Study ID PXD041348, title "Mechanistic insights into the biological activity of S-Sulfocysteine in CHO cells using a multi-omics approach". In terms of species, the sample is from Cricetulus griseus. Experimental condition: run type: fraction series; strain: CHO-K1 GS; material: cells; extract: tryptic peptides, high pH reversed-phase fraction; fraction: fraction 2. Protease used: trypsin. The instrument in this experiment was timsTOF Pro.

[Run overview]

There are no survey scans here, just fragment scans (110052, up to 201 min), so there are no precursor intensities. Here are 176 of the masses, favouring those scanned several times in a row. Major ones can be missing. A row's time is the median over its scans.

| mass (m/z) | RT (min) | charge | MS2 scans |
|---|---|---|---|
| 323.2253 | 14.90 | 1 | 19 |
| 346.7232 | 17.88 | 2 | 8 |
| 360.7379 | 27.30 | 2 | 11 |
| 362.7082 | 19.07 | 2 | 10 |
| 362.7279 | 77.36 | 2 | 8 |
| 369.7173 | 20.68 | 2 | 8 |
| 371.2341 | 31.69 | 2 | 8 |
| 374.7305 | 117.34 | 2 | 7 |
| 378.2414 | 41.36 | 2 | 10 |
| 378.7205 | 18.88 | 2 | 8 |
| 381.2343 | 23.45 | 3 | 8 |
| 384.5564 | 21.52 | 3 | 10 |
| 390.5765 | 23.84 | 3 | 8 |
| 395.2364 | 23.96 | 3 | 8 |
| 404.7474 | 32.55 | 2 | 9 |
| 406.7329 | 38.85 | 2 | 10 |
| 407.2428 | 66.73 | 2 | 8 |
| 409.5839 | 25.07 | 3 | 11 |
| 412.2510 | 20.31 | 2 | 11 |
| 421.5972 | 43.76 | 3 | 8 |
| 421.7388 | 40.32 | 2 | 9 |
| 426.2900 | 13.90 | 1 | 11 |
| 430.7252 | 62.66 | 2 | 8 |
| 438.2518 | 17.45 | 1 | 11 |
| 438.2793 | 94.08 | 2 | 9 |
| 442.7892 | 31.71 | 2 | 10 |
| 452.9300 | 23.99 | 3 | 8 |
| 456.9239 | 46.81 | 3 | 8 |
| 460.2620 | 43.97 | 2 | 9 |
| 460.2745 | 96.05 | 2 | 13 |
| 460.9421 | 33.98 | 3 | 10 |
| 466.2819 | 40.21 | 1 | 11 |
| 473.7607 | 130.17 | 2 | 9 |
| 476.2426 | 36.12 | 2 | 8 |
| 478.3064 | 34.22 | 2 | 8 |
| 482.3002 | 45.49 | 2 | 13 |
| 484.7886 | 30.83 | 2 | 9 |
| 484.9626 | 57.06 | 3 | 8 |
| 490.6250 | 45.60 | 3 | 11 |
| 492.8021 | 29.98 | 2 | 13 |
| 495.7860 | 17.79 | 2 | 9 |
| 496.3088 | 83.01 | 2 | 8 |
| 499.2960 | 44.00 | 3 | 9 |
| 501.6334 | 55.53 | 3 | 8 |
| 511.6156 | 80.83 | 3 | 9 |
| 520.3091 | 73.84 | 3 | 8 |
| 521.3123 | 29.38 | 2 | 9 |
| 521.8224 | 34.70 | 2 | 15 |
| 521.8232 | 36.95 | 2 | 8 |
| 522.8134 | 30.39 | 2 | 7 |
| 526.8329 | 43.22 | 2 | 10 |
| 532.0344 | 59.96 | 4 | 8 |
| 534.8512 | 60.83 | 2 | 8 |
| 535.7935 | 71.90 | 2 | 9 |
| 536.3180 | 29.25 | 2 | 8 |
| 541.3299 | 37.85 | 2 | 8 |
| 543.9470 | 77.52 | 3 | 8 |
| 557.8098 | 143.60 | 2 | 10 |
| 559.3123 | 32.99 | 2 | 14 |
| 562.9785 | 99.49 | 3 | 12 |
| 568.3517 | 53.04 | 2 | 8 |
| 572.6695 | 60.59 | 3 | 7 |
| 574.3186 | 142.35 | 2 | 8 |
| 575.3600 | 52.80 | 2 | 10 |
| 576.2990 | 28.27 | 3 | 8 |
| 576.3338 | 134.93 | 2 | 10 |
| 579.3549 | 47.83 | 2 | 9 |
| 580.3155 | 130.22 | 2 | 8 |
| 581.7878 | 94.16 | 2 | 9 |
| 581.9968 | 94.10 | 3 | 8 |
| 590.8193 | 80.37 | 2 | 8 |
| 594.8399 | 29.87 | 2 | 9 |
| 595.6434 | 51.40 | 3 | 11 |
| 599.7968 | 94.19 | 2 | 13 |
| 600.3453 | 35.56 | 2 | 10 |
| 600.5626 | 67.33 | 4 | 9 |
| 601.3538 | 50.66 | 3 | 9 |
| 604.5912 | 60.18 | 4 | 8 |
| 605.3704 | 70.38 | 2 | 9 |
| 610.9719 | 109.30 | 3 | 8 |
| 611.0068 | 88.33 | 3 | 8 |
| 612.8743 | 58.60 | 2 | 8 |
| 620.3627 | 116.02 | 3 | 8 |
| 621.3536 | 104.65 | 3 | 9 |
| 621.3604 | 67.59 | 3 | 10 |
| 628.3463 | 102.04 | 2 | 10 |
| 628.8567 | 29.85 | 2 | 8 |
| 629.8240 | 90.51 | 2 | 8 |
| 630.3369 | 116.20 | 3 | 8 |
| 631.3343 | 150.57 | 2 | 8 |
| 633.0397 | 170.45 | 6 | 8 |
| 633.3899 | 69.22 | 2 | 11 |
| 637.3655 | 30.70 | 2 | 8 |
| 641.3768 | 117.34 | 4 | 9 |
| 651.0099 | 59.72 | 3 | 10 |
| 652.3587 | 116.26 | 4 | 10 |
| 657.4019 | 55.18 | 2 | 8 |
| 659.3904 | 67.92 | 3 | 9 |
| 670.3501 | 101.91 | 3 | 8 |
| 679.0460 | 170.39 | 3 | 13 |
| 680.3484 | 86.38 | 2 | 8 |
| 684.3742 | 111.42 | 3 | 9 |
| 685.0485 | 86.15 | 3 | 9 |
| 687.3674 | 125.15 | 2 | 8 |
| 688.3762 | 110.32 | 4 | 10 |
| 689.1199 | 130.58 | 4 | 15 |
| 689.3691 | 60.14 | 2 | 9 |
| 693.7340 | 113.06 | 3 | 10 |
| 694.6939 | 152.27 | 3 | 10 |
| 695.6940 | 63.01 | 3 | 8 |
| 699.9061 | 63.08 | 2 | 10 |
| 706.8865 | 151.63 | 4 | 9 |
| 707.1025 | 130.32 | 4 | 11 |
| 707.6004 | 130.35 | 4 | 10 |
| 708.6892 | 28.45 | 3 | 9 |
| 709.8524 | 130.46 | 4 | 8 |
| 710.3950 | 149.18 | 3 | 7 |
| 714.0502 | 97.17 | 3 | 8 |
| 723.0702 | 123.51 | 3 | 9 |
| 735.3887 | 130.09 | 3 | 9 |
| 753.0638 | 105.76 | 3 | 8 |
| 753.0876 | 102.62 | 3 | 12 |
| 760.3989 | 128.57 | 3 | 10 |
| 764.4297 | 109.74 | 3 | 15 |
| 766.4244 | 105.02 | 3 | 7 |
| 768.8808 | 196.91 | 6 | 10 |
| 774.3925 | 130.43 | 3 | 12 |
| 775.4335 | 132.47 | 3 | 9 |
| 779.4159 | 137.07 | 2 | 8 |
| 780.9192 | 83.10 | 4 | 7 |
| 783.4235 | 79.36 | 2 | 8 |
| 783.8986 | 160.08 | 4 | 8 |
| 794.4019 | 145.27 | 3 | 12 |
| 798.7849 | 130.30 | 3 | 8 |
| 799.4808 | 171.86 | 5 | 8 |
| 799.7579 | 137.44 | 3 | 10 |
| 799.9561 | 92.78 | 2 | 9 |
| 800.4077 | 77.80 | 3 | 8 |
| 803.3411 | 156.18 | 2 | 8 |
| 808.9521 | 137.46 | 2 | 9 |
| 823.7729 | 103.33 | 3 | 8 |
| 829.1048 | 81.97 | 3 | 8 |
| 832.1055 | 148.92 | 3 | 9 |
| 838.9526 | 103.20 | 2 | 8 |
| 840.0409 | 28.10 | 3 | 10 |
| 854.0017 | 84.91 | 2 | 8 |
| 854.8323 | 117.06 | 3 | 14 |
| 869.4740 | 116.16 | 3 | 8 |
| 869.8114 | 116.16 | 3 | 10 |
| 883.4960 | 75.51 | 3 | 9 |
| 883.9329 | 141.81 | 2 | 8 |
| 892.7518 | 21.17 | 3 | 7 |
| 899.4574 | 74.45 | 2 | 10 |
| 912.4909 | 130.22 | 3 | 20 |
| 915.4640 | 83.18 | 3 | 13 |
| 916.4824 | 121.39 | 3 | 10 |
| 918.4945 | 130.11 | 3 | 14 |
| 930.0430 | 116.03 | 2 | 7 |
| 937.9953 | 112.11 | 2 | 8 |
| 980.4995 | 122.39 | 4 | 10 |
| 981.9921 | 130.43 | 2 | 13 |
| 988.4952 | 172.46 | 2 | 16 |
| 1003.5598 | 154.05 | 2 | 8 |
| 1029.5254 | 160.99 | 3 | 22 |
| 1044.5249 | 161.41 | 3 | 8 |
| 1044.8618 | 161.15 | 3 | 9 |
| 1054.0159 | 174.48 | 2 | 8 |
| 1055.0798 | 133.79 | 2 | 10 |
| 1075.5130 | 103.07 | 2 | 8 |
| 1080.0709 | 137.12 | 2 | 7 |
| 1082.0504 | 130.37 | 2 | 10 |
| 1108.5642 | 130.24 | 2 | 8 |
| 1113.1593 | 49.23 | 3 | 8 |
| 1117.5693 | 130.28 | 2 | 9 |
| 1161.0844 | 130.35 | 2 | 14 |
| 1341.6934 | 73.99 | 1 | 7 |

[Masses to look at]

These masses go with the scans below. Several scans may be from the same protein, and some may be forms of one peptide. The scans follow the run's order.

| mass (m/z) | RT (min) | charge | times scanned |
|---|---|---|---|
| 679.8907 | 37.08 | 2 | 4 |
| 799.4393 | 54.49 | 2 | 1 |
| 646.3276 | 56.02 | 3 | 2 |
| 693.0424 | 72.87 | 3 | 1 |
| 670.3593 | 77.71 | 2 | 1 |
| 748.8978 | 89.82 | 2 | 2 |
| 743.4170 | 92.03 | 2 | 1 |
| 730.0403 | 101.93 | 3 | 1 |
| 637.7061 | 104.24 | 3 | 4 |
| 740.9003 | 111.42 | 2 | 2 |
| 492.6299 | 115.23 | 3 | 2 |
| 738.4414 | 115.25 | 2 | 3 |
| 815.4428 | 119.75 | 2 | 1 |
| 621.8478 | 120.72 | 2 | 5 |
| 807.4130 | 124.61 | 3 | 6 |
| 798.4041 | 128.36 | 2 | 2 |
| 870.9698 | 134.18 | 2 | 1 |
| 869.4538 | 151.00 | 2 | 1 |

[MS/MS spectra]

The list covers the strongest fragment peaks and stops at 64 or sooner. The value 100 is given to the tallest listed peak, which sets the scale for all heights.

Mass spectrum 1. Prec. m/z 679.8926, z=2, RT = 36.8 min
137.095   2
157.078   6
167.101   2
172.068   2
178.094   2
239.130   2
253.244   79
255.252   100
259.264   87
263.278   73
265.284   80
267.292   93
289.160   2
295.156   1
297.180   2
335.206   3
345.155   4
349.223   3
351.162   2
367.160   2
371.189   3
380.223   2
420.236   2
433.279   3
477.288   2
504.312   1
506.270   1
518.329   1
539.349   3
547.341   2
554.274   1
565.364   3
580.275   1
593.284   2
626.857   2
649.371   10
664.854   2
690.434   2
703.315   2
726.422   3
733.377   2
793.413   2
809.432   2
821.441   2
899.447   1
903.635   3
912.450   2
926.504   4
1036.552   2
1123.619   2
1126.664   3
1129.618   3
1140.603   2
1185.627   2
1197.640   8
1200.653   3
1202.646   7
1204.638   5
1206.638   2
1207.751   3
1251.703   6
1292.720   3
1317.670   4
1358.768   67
Likeliest peptide: (tmtpro)-QAETSSK(tmtpro) - 30%
Source protein: histone acetyltransferase (H671_7g18510, A0A061HXP4), if the peptide is right
Peak identities:
| m/z | ion |
|---|---|
| 433.28 | b1 |
| 504.31 | b2 |
| 726.42 | y4 |
| 821.44 | b5 |
| 926.50 | y6 |

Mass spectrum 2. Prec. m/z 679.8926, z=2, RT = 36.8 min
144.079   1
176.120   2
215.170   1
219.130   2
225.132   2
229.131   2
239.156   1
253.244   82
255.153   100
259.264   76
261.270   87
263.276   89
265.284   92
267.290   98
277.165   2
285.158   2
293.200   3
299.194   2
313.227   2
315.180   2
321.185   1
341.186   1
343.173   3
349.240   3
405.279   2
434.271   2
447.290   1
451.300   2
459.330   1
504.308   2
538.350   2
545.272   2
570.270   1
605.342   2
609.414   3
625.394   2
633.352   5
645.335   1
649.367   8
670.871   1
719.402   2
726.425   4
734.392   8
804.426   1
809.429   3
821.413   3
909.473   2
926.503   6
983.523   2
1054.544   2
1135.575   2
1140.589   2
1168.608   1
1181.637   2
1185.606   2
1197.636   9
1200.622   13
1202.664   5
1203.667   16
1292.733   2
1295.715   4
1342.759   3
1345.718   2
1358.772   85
Likeliest peptide: (tmtpro)-QAETSSK(tmtpro) - 65%
Source protein: histone acetyltransferase (H671_7g18510, A0A061HXP4), if the peptide is right
Peak identities:
| m/z | ion |
|---|---|
| 405.28 | a1 |
| 504.31 | b2 |
| 538.35 | y2 |
| 625.39 | y3 |
| 633.35 | b3 |
| 726.43 | y4 |
| 734.39 | b4 |
| 909.47 | y6-NH3 |
| 926.50 | y6 |
| 1358.77 | precursor |

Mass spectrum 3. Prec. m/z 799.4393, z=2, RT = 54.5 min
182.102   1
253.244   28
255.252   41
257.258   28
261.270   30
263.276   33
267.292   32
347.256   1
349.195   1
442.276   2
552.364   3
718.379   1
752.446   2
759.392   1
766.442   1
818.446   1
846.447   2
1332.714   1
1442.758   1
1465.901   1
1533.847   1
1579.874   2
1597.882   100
Likeliest peptide: (tmtpro)-HEFQAETK(tmtpro) - 90%
Source protein: histone acetyltransferase (H671_7g18510, A0A061HXP4)
Peak identities:
| m/z | ion |
|---|---|
| 442.28 | b1 |
| 552.36 | y2 |
| 718.38 | b3 |
| 752.45 | y4 |
| 818.45 | a4 |
| 846.45 | b4 |
| 1597.88 | precursor |

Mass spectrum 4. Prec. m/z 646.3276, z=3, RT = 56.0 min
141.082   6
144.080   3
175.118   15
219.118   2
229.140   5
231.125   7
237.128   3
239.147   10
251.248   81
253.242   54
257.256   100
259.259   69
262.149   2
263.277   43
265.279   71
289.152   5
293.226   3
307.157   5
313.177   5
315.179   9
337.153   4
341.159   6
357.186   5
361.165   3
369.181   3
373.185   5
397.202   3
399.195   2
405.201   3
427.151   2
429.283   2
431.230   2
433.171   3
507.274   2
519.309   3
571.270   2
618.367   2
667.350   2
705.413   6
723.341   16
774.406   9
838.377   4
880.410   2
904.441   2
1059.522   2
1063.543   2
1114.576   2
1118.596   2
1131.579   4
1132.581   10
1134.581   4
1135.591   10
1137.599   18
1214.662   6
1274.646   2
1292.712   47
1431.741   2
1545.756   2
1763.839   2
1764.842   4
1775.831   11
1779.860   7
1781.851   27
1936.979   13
Likeliest peptide: (tmtpro)-SDC(cam)K(tmtpro)DFANESR - 90%
Source protein: histone acetyltransferase (H671_7g18510, A0A061HXP4)
Peak identities:
| m/z | ion |
|---|---|
| 175.12 | y1 |
| 262.15 | y2 |
| 373.19 | y3-H2O |
| 507.27 | b2 |
| 723.34 | y6 |
| 838.38 | y7 |
| 1545.76 | y10 |
| 1936.98 | precursor |

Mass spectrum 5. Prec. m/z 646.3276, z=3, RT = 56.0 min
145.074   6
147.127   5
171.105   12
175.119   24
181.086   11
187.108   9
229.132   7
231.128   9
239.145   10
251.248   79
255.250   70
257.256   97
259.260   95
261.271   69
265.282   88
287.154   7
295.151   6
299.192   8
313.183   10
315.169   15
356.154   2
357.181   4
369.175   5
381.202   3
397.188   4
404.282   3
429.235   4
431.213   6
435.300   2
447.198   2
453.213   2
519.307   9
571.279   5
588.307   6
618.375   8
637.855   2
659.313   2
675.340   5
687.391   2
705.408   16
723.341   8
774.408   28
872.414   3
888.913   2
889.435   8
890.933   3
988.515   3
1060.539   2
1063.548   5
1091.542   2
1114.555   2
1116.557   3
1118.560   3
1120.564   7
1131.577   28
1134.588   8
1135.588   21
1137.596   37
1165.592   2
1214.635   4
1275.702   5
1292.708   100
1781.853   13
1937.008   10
Likeliest peptide: (tmtpro)-SDC(cam)K(tmtpro)DFANESR - 60%
Source protein: histone acetyltransferase (H671_7g18510, A0A061HXP4), if the peptide is right
Peak identities:
| m/z | ion |
|---|---|
| 175.12 | y1 |
| 723.34 | y6 |
| 1214.64 | b5 |
Probably co-isolated: (tmtpro)-VDVSPTSQR/2 at m/z 646.86, with b2 519.31, y5 588.31, b3 618.38, y6 675.34, b4 705.41, y7 774.41, y8 889.44

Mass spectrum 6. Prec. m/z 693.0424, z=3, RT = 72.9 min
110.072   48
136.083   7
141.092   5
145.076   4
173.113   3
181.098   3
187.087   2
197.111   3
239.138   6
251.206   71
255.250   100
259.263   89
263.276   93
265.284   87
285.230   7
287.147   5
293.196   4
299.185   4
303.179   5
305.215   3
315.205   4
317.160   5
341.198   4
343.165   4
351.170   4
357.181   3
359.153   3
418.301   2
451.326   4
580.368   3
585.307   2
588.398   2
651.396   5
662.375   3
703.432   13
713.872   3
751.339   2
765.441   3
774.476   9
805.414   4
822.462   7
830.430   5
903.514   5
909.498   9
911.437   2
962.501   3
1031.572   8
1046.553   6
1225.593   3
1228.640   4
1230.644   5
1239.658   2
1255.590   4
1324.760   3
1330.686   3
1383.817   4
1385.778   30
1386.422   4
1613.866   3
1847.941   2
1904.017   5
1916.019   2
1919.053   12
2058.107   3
Likeliest peptide: (tmtpro)-IGLDAEGAHSGNAEK(tmtpro) - 99%
Source protein: Uroporphyrinogen-III synthase (Uros, G3IGN6)
Peak identities:
| m/z | ion |
|---|---|
| 110.07 | imm H |
| 305.22 | intact tag |
| 418.30 | b1 |
| 451.33 | y1 |
| 580.37 | y2 |
| 588.40 | b3 |
| 651.40 | y3 |
| 703.43 | b4 |
| 713.87 | b12²⁺ |
| 765.44 | y4 |
| 774.48 | b5 |
| 822.46 | y5 |
| 830.43 | y14²⁺ |
| 903.51 | b6 |
| 909.50 | y6 |
| 1031.57 | b8 |
| 1046.55 | y7 |

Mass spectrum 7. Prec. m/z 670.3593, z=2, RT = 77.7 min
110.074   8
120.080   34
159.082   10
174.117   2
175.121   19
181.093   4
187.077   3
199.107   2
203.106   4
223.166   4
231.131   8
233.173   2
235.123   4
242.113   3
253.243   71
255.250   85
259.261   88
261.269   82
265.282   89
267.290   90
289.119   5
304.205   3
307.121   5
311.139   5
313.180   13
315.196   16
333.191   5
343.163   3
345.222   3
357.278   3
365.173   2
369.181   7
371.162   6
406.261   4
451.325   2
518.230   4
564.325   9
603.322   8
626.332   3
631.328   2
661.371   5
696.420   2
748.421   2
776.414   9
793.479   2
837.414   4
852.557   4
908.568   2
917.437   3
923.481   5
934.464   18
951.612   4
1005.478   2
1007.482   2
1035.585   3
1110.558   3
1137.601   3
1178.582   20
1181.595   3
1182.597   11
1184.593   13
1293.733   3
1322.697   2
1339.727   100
Likeliest peptide: (tmtpro)-TPSGEFLER - 90%
Source protein: FAS-associated factor 1 (Faf1, A0A8C2LYP2)
Peak identities:
| m/z | ion |
|---|---|
| 120.08 | imm F |
| 175.12 | y1 |
| 406.26 | b1 |
| 564.33 | y4 |
| 748.42 | a5 |
| 776.41 | b5 |
| 837.41 | y7 |
| 917.44 | y8-NH3 |
| 923.48 | b6 |
| 934.46 | y8 |
| 1339.73 | precursor |

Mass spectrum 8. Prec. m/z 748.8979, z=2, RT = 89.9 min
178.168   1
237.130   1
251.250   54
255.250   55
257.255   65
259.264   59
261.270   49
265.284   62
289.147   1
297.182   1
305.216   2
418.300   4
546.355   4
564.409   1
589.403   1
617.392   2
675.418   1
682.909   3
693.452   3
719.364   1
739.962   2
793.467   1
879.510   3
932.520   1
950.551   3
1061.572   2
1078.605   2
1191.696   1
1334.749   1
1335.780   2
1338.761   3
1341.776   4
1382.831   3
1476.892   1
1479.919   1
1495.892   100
Likeliest peptide: (ac)-M(ox)QVSSLNEVK(tmtpro) - 60%
Source protein: Nucleolar protein 10 (Nol10, G3HB02), if the peptide is right
Peak identities:
| m/z | ion |
|---|---|
| 305.22 | intact tag |
| 793.47 | y4 |

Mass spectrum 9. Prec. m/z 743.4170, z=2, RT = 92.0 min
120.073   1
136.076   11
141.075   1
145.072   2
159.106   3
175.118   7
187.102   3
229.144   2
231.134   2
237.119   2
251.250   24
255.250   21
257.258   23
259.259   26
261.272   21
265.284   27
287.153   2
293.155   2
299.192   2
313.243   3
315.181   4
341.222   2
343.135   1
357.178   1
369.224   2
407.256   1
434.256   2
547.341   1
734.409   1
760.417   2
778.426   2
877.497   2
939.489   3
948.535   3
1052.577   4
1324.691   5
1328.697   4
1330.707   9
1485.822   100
Likeliest peptide: (tmtpro)-ELGSSVALYSR - 90%
Source protein: histone acetyltransferase (H671_7g18510, A0A061HXP4)
Peak identities:
| m/z | ion |
|---|---|
| 136.08 | imm Y |
| 175.12 | y1 |
| 434.26 | b1 |
| 547.34 | b2 |
| 734.41 | precursor-H2O²⁺ |
| 760.42 | b5-H2O |
| 778.43 | b5 |
| 877.50 | b6 |
| 939.49 | y9 |
| 948.54 | b7 |
| 1052.58 | y10 |
| 1485.82 | precursor |

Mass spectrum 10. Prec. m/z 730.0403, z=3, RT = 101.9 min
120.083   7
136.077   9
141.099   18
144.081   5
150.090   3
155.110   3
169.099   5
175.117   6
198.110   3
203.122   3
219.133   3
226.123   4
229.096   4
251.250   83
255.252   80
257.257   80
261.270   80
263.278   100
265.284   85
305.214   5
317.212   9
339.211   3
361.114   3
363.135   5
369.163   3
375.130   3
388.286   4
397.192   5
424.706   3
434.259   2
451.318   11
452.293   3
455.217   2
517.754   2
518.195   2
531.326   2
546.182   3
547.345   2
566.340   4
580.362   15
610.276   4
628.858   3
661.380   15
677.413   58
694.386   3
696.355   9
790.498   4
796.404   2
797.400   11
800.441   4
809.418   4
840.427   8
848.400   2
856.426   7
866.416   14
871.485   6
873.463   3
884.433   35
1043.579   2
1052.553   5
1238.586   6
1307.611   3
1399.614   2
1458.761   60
Likeliest peptide: (tmtpro)-FEDTSPAGEC(cam)LPEK(tmtpro) - 99%
Source protein: histone acetyltransferase (H671_7g18510, A0A061HXP4)
Peak identities:
| m/z | ion |
|---|---|
| 120.08 | imm F |
| 305.21 | intact tag |
| 339.21 | y3²⁺ |
| 451.32 | y1 |
| 580.36 | y2 |
| 677.41 | y3 |
| 696.36 | b3 |
| 790.50 | y4 |
| 797.40 | b4 |
| 866.42 | b5-H2O |
| 884.43 | b5 |
| 1238.59 | b9 |

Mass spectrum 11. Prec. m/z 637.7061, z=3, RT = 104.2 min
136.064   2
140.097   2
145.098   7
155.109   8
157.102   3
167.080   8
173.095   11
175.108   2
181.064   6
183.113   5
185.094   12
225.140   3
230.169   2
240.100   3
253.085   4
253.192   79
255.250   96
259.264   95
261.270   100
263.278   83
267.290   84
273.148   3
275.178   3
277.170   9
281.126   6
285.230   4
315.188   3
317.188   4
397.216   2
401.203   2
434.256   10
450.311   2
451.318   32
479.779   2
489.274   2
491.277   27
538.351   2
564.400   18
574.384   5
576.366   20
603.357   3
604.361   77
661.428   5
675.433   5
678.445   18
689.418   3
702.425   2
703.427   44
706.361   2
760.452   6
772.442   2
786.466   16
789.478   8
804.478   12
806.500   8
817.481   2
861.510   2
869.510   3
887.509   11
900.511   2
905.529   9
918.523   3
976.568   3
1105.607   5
Likeliest peptide: (tmtpro)-EGIVTTAEQNIK(tmtpro) - 99%
Source protein: histone acetyltransferase (H671_7g18510, A0A061HXP4)
Peak identities:
| m/z | ion |
|---|---|
| 434.26 | b1 |
| 451.32 | y1 |
| 491.28 | b2 |
| 564.40 | y2 |
| 576.37 | a3 |
| 604.36 | b3 |
| 661.43 | y3-NH3 |
| 675.43 | a4 |
| 678.45 | y3 |
| 703.43 | b4 |
| 786.47 | b5-H2O |
| 789.48 | y4-NH3 |
| 804.48 | b5 |
| 806.50 | y4 |
| 887.51 | b6-H2O |
| 905.53 | b6 |
| 918.52 | y5-NH3 |
| 976.57 | b7 |
| 1105.61 | b8 |

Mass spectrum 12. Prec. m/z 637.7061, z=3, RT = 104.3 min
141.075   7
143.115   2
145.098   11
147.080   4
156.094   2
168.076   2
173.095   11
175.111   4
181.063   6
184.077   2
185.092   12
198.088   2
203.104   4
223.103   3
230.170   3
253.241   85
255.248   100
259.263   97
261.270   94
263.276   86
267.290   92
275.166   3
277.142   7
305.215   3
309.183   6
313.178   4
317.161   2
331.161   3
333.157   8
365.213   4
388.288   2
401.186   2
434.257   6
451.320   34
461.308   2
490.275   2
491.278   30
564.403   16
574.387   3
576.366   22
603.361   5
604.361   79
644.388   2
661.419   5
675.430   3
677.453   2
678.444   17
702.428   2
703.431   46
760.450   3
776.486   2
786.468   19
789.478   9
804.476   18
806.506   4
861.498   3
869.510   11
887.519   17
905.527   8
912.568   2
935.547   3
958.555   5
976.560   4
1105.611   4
The same precursor as scan 11 and at about the same time. The peaks in common include scan 11's b5, b6, b7, b8, y1, y2, y3 and y4.
Likeliest peptide: (tmtpro)-EGIVTTAEQNIK(tmtpro) - 99%
Source protein: histone acetyltransferase (H671_7g18510, A0A061HXP4)
Peak identities:
| m/z | ion |
|---|---|
| 305.22 | intact tag |
| 434.26 | b1 |
| 451.32 | y1 |
| 491.28 | b2 |
| 564.40 | y2 |
| 576.37 | a3 |
| 604.36 | b3 |
| 661.42 | y3-NH3 |
| 678.44 | y3 |
| 703.43 | b4 |
| 776.49 | a5 |
| 786.47 | b5-H2O |
| 789.48 | y4-NH3 |
| 804.48 | b5 |
| 806.51 | y4 |
| 887.52 | b6-H2O |
| 905.53 | b6 |
| 935.55 | y5 |
| 958.56 | b7-H2O |
| 976.56 | b7 |
| 1105.61 | b8 |

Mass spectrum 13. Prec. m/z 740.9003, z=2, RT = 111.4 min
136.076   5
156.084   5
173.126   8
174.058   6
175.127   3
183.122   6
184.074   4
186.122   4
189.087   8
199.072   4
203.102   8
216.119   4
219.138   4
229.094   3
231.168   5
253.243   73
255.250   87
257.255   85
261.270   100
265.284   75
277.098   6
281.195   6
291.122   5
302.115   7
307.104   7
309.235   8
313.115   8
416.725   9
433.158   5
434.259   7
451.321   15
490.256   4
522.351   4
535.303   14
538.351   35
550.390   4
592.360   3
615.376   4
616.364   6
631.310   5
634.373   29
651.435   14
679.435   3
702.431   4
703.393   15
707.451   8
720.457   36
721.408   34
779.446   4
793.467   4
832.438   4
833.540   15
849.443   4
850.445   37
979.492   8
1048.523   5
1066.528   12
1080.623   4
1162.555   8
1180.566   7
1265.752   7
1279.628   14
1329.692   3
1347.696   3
Likeliest peptide: (ac)-MQVSSLNEVK(tmtpro) - 90%
Source protein: Nucleolar protein 10 (Nol10, G3HB02)
Peak identities:
| m/z | ion |
|---|---|
| 174.06 | b1 |
| 302.12 | b2 |
| 451.32 | y1 |
| 550.39 | y2 |
| 679.44 | y3 |
| 793.47 | y4 |
| 1080.62 | y7 |

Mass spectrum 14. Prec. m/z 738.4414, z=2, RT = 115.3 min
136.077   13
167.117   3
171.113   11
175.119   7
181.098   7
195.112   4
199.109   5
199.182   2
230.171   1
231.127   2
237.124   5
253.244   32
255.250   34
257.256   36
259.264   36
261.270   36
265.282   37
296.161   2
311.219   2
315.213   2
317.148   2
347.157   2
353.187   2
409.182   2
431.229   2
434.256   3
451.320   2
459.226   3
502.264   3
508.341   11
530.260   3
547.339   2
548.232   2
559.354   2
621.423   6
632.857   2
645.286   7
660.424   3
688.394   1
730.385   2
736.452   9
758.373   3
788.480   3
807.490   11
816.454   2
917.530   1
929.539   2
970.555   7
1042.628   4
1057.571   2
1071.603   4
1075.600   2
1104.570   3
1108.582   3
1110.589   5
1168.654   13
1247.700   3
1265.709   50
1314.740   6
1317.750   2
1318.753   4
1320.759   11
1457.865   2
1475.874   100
Likeliest peptide: (tmtpro)-ELLQESALIR - 90%
Source protein: histone acetyltransferase (H671_7g18510, A0A061HXP4)
Peak identities:
| m/z | ion |
|---|---|
| 175.12 | y1 |
| 434.26 | b1 |
| 547.34 | b2 |
| 559.35 | y5 |
| 660.42 | b3 |
| 688.39 | y6 |
| 788.48 | b4 |
| 816.45 | y7 |
| 917.53 | b5 |
| 929.54 | y8 |
| 1042.63 | y9 |
| 1057.57 | b7-H2O |
| 1075.60 | b7 |
| 1475.87 | precursor |

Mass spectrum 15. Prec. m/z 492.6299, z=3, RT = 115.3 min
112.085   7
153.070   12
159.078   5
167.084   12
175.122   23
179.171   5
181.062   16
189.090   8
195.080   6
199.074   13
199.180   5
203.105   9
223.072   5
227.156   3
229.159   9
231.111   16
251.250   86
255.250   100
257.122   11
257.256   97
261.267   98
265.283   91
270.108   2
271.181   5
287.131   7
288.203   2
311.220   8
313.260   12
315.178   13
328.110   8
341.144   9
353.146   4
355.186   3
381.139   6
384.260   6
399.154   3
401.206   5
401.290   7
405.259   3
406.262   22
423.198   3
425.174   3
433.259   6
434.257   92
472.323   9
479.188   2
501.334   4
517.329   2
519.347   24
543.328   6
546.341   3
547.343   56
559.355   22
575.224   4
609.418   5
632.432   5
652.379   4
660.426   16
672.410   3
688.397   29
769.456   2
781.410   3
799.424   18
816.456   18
The same neutral mass as scan 14, in a different charge state and at about the same time. The peaks in common include that scan's b1, b2, b3, y1, y5, y6 and y7.
Likeliest peptide: (tmtpro)-ELLQESALIR - 99%
Source protein: histone acetyltransferase (H671_7g18510, A0A061HXP4)
Peak identities:
| m/z | ion |
|---|---|
| 175.12 | y1 |
| 271.18 | y2-NH3 |
| 288.20 | y2 |
| 384.26 | y3-NH3 |
| 401.21 | internal ESAL |
| 401.29 | y3 |
| 406.26 | a1 |
| 434.26 | b1 |
| 472.32 | y4 |
| 519.35 | a2 |
| 547.34 | b2 |
| 559.36 | y5 |
| 632.43 | a3 |
| 660.43 | b3 |
| 688.40 | y6 |
| 799.42 | y7-NH3 |
| 816.46 | y7 |

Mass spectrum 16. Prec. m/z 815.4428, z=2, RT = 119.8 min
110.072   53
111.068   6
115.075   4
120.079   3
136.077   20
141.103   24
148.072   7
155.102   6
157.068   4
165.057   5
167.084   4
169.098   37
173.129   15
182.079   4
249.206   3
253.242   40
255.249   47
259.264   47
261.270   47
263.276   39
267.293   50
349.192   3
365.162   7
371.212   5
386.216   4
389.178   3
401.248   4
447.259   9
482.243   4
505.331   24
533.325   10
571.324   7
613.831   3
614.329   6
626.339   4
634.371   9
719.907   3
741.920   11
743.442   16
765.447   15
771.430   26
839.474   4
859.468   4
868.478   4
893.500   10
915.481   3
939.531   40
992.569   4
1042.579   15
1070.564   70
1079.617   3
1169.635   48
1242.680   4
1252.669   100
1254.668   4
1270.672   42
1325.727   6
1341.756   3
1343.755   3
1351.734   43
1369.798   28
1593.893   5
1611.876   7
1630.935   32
Likeliest peptide: (tmtpro)-LDTHPAMVTVLE - 99%
Source protein: histone acetyltransferase (H671_7g18510, A0A061HXP4)
Peak identities:
| m/z | ion |
|---|---|
| 110.07 | imm H |
| 141.10 | internal PA-CO |
| 169.10 | internal PA |
| 505.33 | a2 |
| 533.33 | b2 |
| 634.37 | b3 |
| 741.92 | b11²⁺ |
| 743.44 | a4 |
| 771.43 | b4 |
| 859.47 | y8 |
| 868.48 | b5 |
| 939.53 | b6 |
| 1070.56 | b7 |
| 1169.64 | b8 |
| 1242.68 | a9 |
| 1252.67 | b9-H2O |
| 1270.67 | b9 |
| 1351.73 | b10-H2O |

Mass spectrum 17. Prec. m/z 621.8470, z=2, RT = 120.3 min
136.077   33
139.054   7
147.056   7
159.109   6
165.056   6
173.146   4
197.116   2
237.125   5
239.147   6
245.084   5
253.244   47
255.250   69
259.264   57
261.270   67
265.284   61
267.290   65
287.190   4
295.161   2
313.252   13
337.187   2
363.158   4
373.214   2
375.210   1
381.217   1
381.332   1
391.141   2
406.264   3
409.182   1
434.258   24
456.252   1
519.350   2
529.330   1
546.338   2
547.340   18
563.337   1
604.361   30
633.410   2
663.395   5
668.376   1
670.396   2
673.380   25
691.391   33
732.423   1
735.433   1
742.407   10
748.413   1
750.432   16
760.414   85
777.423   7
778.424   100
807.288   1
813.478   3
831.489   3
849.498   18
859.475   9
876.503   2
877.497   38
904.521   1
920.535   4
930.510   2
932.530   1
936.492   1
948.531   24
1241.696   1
Against scan 9, this peptide measures about 243.14 Da lighter. The peaks in common include scan 9's b1, b2, b5, b6 and b7.
Likeliest peptide: (tmtpro)-ELGSSVALY - 99%
Source protein: histone acetyltransferase (H671_7g18510, A0A061HXP4)
Peak identities:
| m/z | ion |
|---|---|
| 136.08 | imm Y |
| 295.16 | y2 |
| 406.26 | a1 |
| 434.26 | b1 |
| 519.35 | a2 |
| 529.33 | b2-H2O |
| 547.34 | b2 |
| 604.36 | b3 |
| 663.40 | a4 |
| 673.38 | b4-H2O |
| 691.39 | b4 |
| 750.43 | a5 |
| 760.41 | b5-H2O |
| 778.42 | b5 |
| 849.50 | a6 |
| 859.48 | b6-H2O |
| 877.50 | b6 |
| 920.54 | a7 |
| 930.51 | b7-H2O |
| 948.53 | b7 |

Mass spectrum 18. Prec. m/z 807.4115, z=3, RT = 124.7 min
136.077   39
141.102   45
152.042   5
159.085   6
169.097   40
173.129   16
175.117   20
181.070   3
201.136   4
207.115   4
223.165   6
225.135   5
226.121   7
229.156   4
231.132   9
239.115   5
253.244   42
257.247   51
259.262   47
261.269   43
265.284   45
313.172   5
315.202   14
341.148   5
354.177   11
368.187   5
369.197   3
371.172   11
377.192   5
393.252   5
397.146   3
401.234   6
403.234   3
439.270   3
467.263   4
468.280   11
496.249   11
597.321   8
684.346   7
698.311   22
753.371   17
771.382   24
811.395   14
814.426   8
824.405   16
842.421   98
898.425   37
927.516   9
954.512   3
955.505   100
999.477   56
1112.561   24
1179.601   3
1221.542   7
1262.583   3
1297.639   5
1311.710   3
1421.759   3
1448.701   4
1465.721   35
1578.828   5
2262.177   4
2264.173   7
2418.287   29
Likeliest peptide: (tmtpro)-YESSALPAGQLTSLSDYASR - 99%
Source protein: histone acetyltransferase (H671_7g18510, A0A061HXP4)
Peak identities:
| m/z | ion |
|---|---|
| 136.08 | imm Y |
| 141.10 | internal PA-CO |
| 169.10 | internal PA |
| 175.12 | y1 |
| 341.15 | y6-NH3²⁺ |
| 354.18 | internal PAGQ |
| 467.26 | internal PAGQL |
| 468.28 | b1 |
| 496.25 | y4 |
| 597.32 | b2 |
| 684.35 | b3 |
| 698.31 | y6 |
| 753.37 | b4-H2O |
| 771.38 | b4 |
| 811.40 | y7 |
| 814.43 | a5 |
| 824.41 | b5-H2O |
| 842.42 | b5 |
| 898.43 | y8 |
| 927.52 | a6 |
| 955.51 | b6 |
| 999.48 | y9 |
| 1112.56 | y10 |
| 1297.64 | y12 |
| 1421.76 | b11 |
| 1448.70 | y14-NH3 |
| 1465.72 | y14 |
| 1578.83 | y15 |

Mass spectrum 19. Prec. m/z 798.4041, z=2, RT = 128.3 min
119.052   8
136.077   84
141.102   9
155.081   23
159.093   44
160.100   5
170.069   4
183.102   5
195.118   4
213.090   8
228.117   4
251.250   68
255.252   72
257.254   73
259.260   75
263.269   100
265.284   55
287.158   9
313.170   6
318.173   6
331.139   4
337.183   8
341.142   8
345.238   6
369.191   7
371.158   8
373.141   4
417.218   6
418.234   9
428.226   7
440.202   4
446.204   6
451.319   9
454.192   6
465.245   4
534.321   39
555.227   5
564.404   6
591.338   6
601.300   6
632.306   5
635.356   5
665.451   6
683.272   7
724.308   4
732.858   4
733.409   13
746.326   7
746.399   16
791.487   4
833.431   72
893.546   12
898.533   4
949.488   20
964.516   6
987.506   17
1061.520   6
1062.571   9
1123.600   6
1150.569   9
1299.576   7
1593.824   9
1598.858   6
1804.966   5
Likeliest peptide: (tmtpro)-SAAPDSPGYQWL - 65%
Source protein: histone acetyltransferase (H671_7g18510, A0A061HXP4), if the peptide is right
Peak identities:
| m/z | ion |
|---|---|
| 136.08 | imm Y |
| 159.09 | imm W |
| 371.16 | internal APDS |
| 428.23 | y3-H2O |
| 446.20 | internal PGYQ |
| 454.19 | internal PDSPG |
| 534.32 | b3 |
| 746.40 | b5 |
| 833.43 | b6 |
| 987.51 | b8 |
| 1150.57 | b9 |

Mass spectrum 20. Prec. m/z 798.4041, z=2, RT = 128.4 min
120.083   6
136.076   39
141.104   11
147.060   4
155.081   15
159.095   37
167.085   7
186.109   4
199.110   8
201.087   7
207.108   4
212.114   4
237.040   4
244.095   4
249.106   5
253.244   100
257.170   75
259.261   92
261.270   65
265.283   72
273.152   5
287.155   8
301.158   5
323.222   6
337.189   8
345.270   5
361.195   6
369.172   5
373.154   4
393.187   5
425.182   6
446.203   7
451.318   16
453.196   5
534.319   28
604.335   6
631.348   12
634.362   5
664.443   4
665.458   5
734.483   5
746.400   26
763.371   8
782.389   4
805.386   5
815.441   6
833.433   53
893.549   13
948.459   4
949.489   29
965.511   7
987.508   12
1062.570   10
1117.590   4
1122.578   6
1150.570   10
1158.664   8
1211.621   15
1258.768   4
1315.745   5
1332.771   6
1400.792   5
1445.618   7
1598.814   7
Likeliest peptide: (tmtpro)-SAAPDSPGYQWL - 70%
Source protein: histone acetyltransferase (H671_7g18510, A0A061HXP4), if the peptide is right
Peak identities:
| m/z | ion |
|---|---|
| 136.08 | imm Y |
| 534.32 | b3 |
| 746.40 | b5 |
| 763.37 | y6 |
| 833.43 | b6 |
| 987.51 | b8 |
| 1122.58 | a9 |
| 1150.57 | b9 |

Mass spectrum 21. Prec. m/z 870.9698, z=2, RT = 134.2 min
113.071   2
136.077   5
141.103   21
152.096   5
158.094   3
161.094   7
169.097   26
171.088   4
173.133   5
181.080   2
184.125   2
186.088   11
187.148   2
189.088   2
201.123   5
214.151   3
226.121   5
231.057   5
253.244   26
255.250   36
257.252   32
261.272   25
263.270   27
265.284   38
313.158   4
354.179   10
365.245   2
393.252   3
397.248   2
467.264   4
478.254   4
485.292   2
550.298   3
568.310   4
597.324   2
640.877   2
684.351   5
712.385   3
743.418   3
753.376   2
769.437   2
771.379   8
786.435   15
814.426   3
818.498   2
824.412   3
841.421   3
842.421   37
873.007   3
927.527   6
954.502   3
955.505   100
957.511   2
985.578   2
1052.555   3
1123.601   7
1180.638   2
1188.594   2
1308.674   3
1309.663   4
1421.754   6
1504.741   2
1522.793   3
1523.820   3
Relative to scan 18, the neutral mass is about 679.29 Da lighter. The peaks in common include scan 18's b2, b3, b4, b5, b6 and b11. Shifted by that mass: scan 18's y14 to 786.44 (y8 here).
Likeliest peptide: (tmtpro)-YESSALPAGQLTSL - 99%
Source protein: histone acetyltransferase (H671_7g18510, A0A061HXP4)
Peak identities:
| m/z | ion |
|---|---|
| 136.08 | imm Y |
| 201.12 | y2-H2O |
| 354.18 | internal PAGQ |
| 467.26 | internal PAGQL |
| 568.31 | internal PAGQLT |
| 597.32 | b2 |
| 684.35 | b3 |
| 753.38 | b4-H2O |
| 771.38 | b4 |
| 786.44 | y8 |
| 814.43 | a5 |
| 824.41 | b5-H2O |
| 842.42 | b5 |
| 955.51 | b6 |
| 1052.56 | b7 |
| 1123.60 | b8 |
| 1308.67 | b10 |
| 1421.75 | b11 |
| 1522.79 | b12 |

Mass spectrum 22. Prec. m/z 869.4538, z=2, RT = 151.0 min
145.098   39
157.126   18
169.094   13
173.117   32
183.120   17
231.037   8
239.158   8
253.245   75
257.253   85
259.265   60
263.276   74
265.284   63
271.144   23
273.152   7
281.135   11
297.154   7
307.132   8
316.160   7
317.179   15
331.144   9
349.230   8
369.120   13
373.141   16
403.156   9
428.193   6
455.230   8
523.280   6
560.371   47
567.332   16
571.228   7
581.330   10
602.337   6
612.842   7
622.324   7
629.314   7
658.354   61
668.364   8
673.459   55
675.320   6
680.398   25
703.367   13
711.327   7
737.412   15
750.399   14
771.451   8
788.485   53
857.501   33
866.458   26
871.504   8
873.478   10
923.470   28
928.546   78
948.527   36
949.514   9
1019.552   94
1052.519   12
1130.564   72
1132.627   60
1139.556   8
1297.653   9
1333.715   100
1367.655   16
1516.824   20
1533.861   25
Likeliest peptide: (tmtpro)-VGVLDC(cam)ALNSVTAD - 99%
Source protein: Nucleolar protein 10 (Nol10, G3HB02)
Peak identities:
| m/z | ion |
|---|---|
| 560.37 | b3 |
| 673.46 | b4 |
| 788.49 | b5 |
| 948.53 | b6 |
| 1019.55 | b7 |
| 1132.63 | b8 |
| 1333.72 | b10 |

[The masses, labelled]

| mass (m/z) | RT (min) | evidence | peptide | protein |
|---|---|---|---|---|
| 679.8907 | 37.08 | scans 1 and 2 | (tmtpro)-QAETSSK(tmtpro) (uncertain) | histone acetyltransferase (A0A061HXP4), if the peptide is right |
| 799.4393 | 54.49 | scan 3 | (tmtpro)-HEFQAETK(tmtpro) | histone acetyltransferase (A0A061HXP4) |
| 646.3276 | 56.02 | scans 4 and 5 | (tmtpro)-SDC(cam)K(tmtpro)DFANESR | histone acetyltransferase (A0A061HXP4) |
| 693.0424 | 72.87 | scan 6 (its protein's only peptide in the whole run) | (tmtpro)-IGLDAEGAHSGNAEK(tmtpro) | Uros (rests on one peptide) |
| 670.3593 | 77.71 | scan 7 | (tmtpro)-TPSGEFLER | Faf1 |
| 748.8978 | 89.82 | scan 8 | (ac)-M(ox)QVSSLNEVK(tmtpro) (uncertain) | Nol10, if the peptide is right |
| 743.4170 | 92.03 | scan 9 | (tmtpro)-ELGSSVALYSR | histone acetyltransferase (A0A061HXP4) |
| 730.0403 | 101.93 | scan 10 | (tmtpro)-FEDTSPAGEC(cam)LPEK(tmtpro) | histone acetyltransferase (A0A061HXP4) |
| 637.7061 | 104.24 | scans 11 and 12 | (tmtpro)-EGIVTTAEQNIK(tmtpro) | histone acetyltransferase (A0A061HXP4) |
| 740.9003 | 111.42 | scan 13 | (ac)-MQVSSLNEVK(tmtpro) | Nol10 |
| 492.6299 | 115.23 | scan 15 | (tmtpro)-ELLQESALIR | histone acetyltransferase (A0A061HXP4) |
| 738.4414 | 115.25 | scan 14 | (tmtpro)-ELLQESALIR | histone acetyltransferase (A0A061HXP4) |
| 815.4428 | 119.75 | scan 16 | (tmtpro)-LDTHPAMVTVLE | histone acetyltransferase (A0A061HXP4) |
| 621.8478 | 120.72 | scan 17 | (tmtpro)-ELGSSVALY | histone acetyltransferase (A0A061HXP4) |
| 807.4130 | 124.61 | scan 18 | (tmtpro)-YESSALPAGQLTSLSDYASR | histone acetyltransferase (A0A061HXP4) |
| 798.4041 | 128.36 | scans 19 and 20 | (tmtpro)-SAAPDSPGYQWL (uncertain) | histone acetyltransferase (A0A061HXP4), if the peptide is right |
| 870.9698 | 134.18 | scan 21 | (tmtpro)-YESSALPAGQLTSL | histone acetyltransferase (A0A061HXP4) |
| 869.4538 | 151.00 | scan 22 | (tmtpro)-VGVLDC(cam)ALNSVTAD | Nol10 |

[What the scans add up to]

- Scans 3, 4, 9, 10, 11, 12, 14, 15, 16, 17, 18 and 21: 10 peptides of histone acetyltransferase (H671_7g18510, A0A061HXP4). These scans cover residues 1802-1809, 1949-1959, 2069-2079, 2114-2123, 2161-2172, 2181-2200, 2275-2288 and 2314-2325 of its 2415 residues. Scans 1, 2, 5, 19 and 20 may belong here too.
- Scans 13 and 22: 2 peptides of Nucleolar protein 10 (Nol10, G3HB02). These scans cover residues 1-10 and 211-224 of its 690 residues. Scan 8 may belong here too.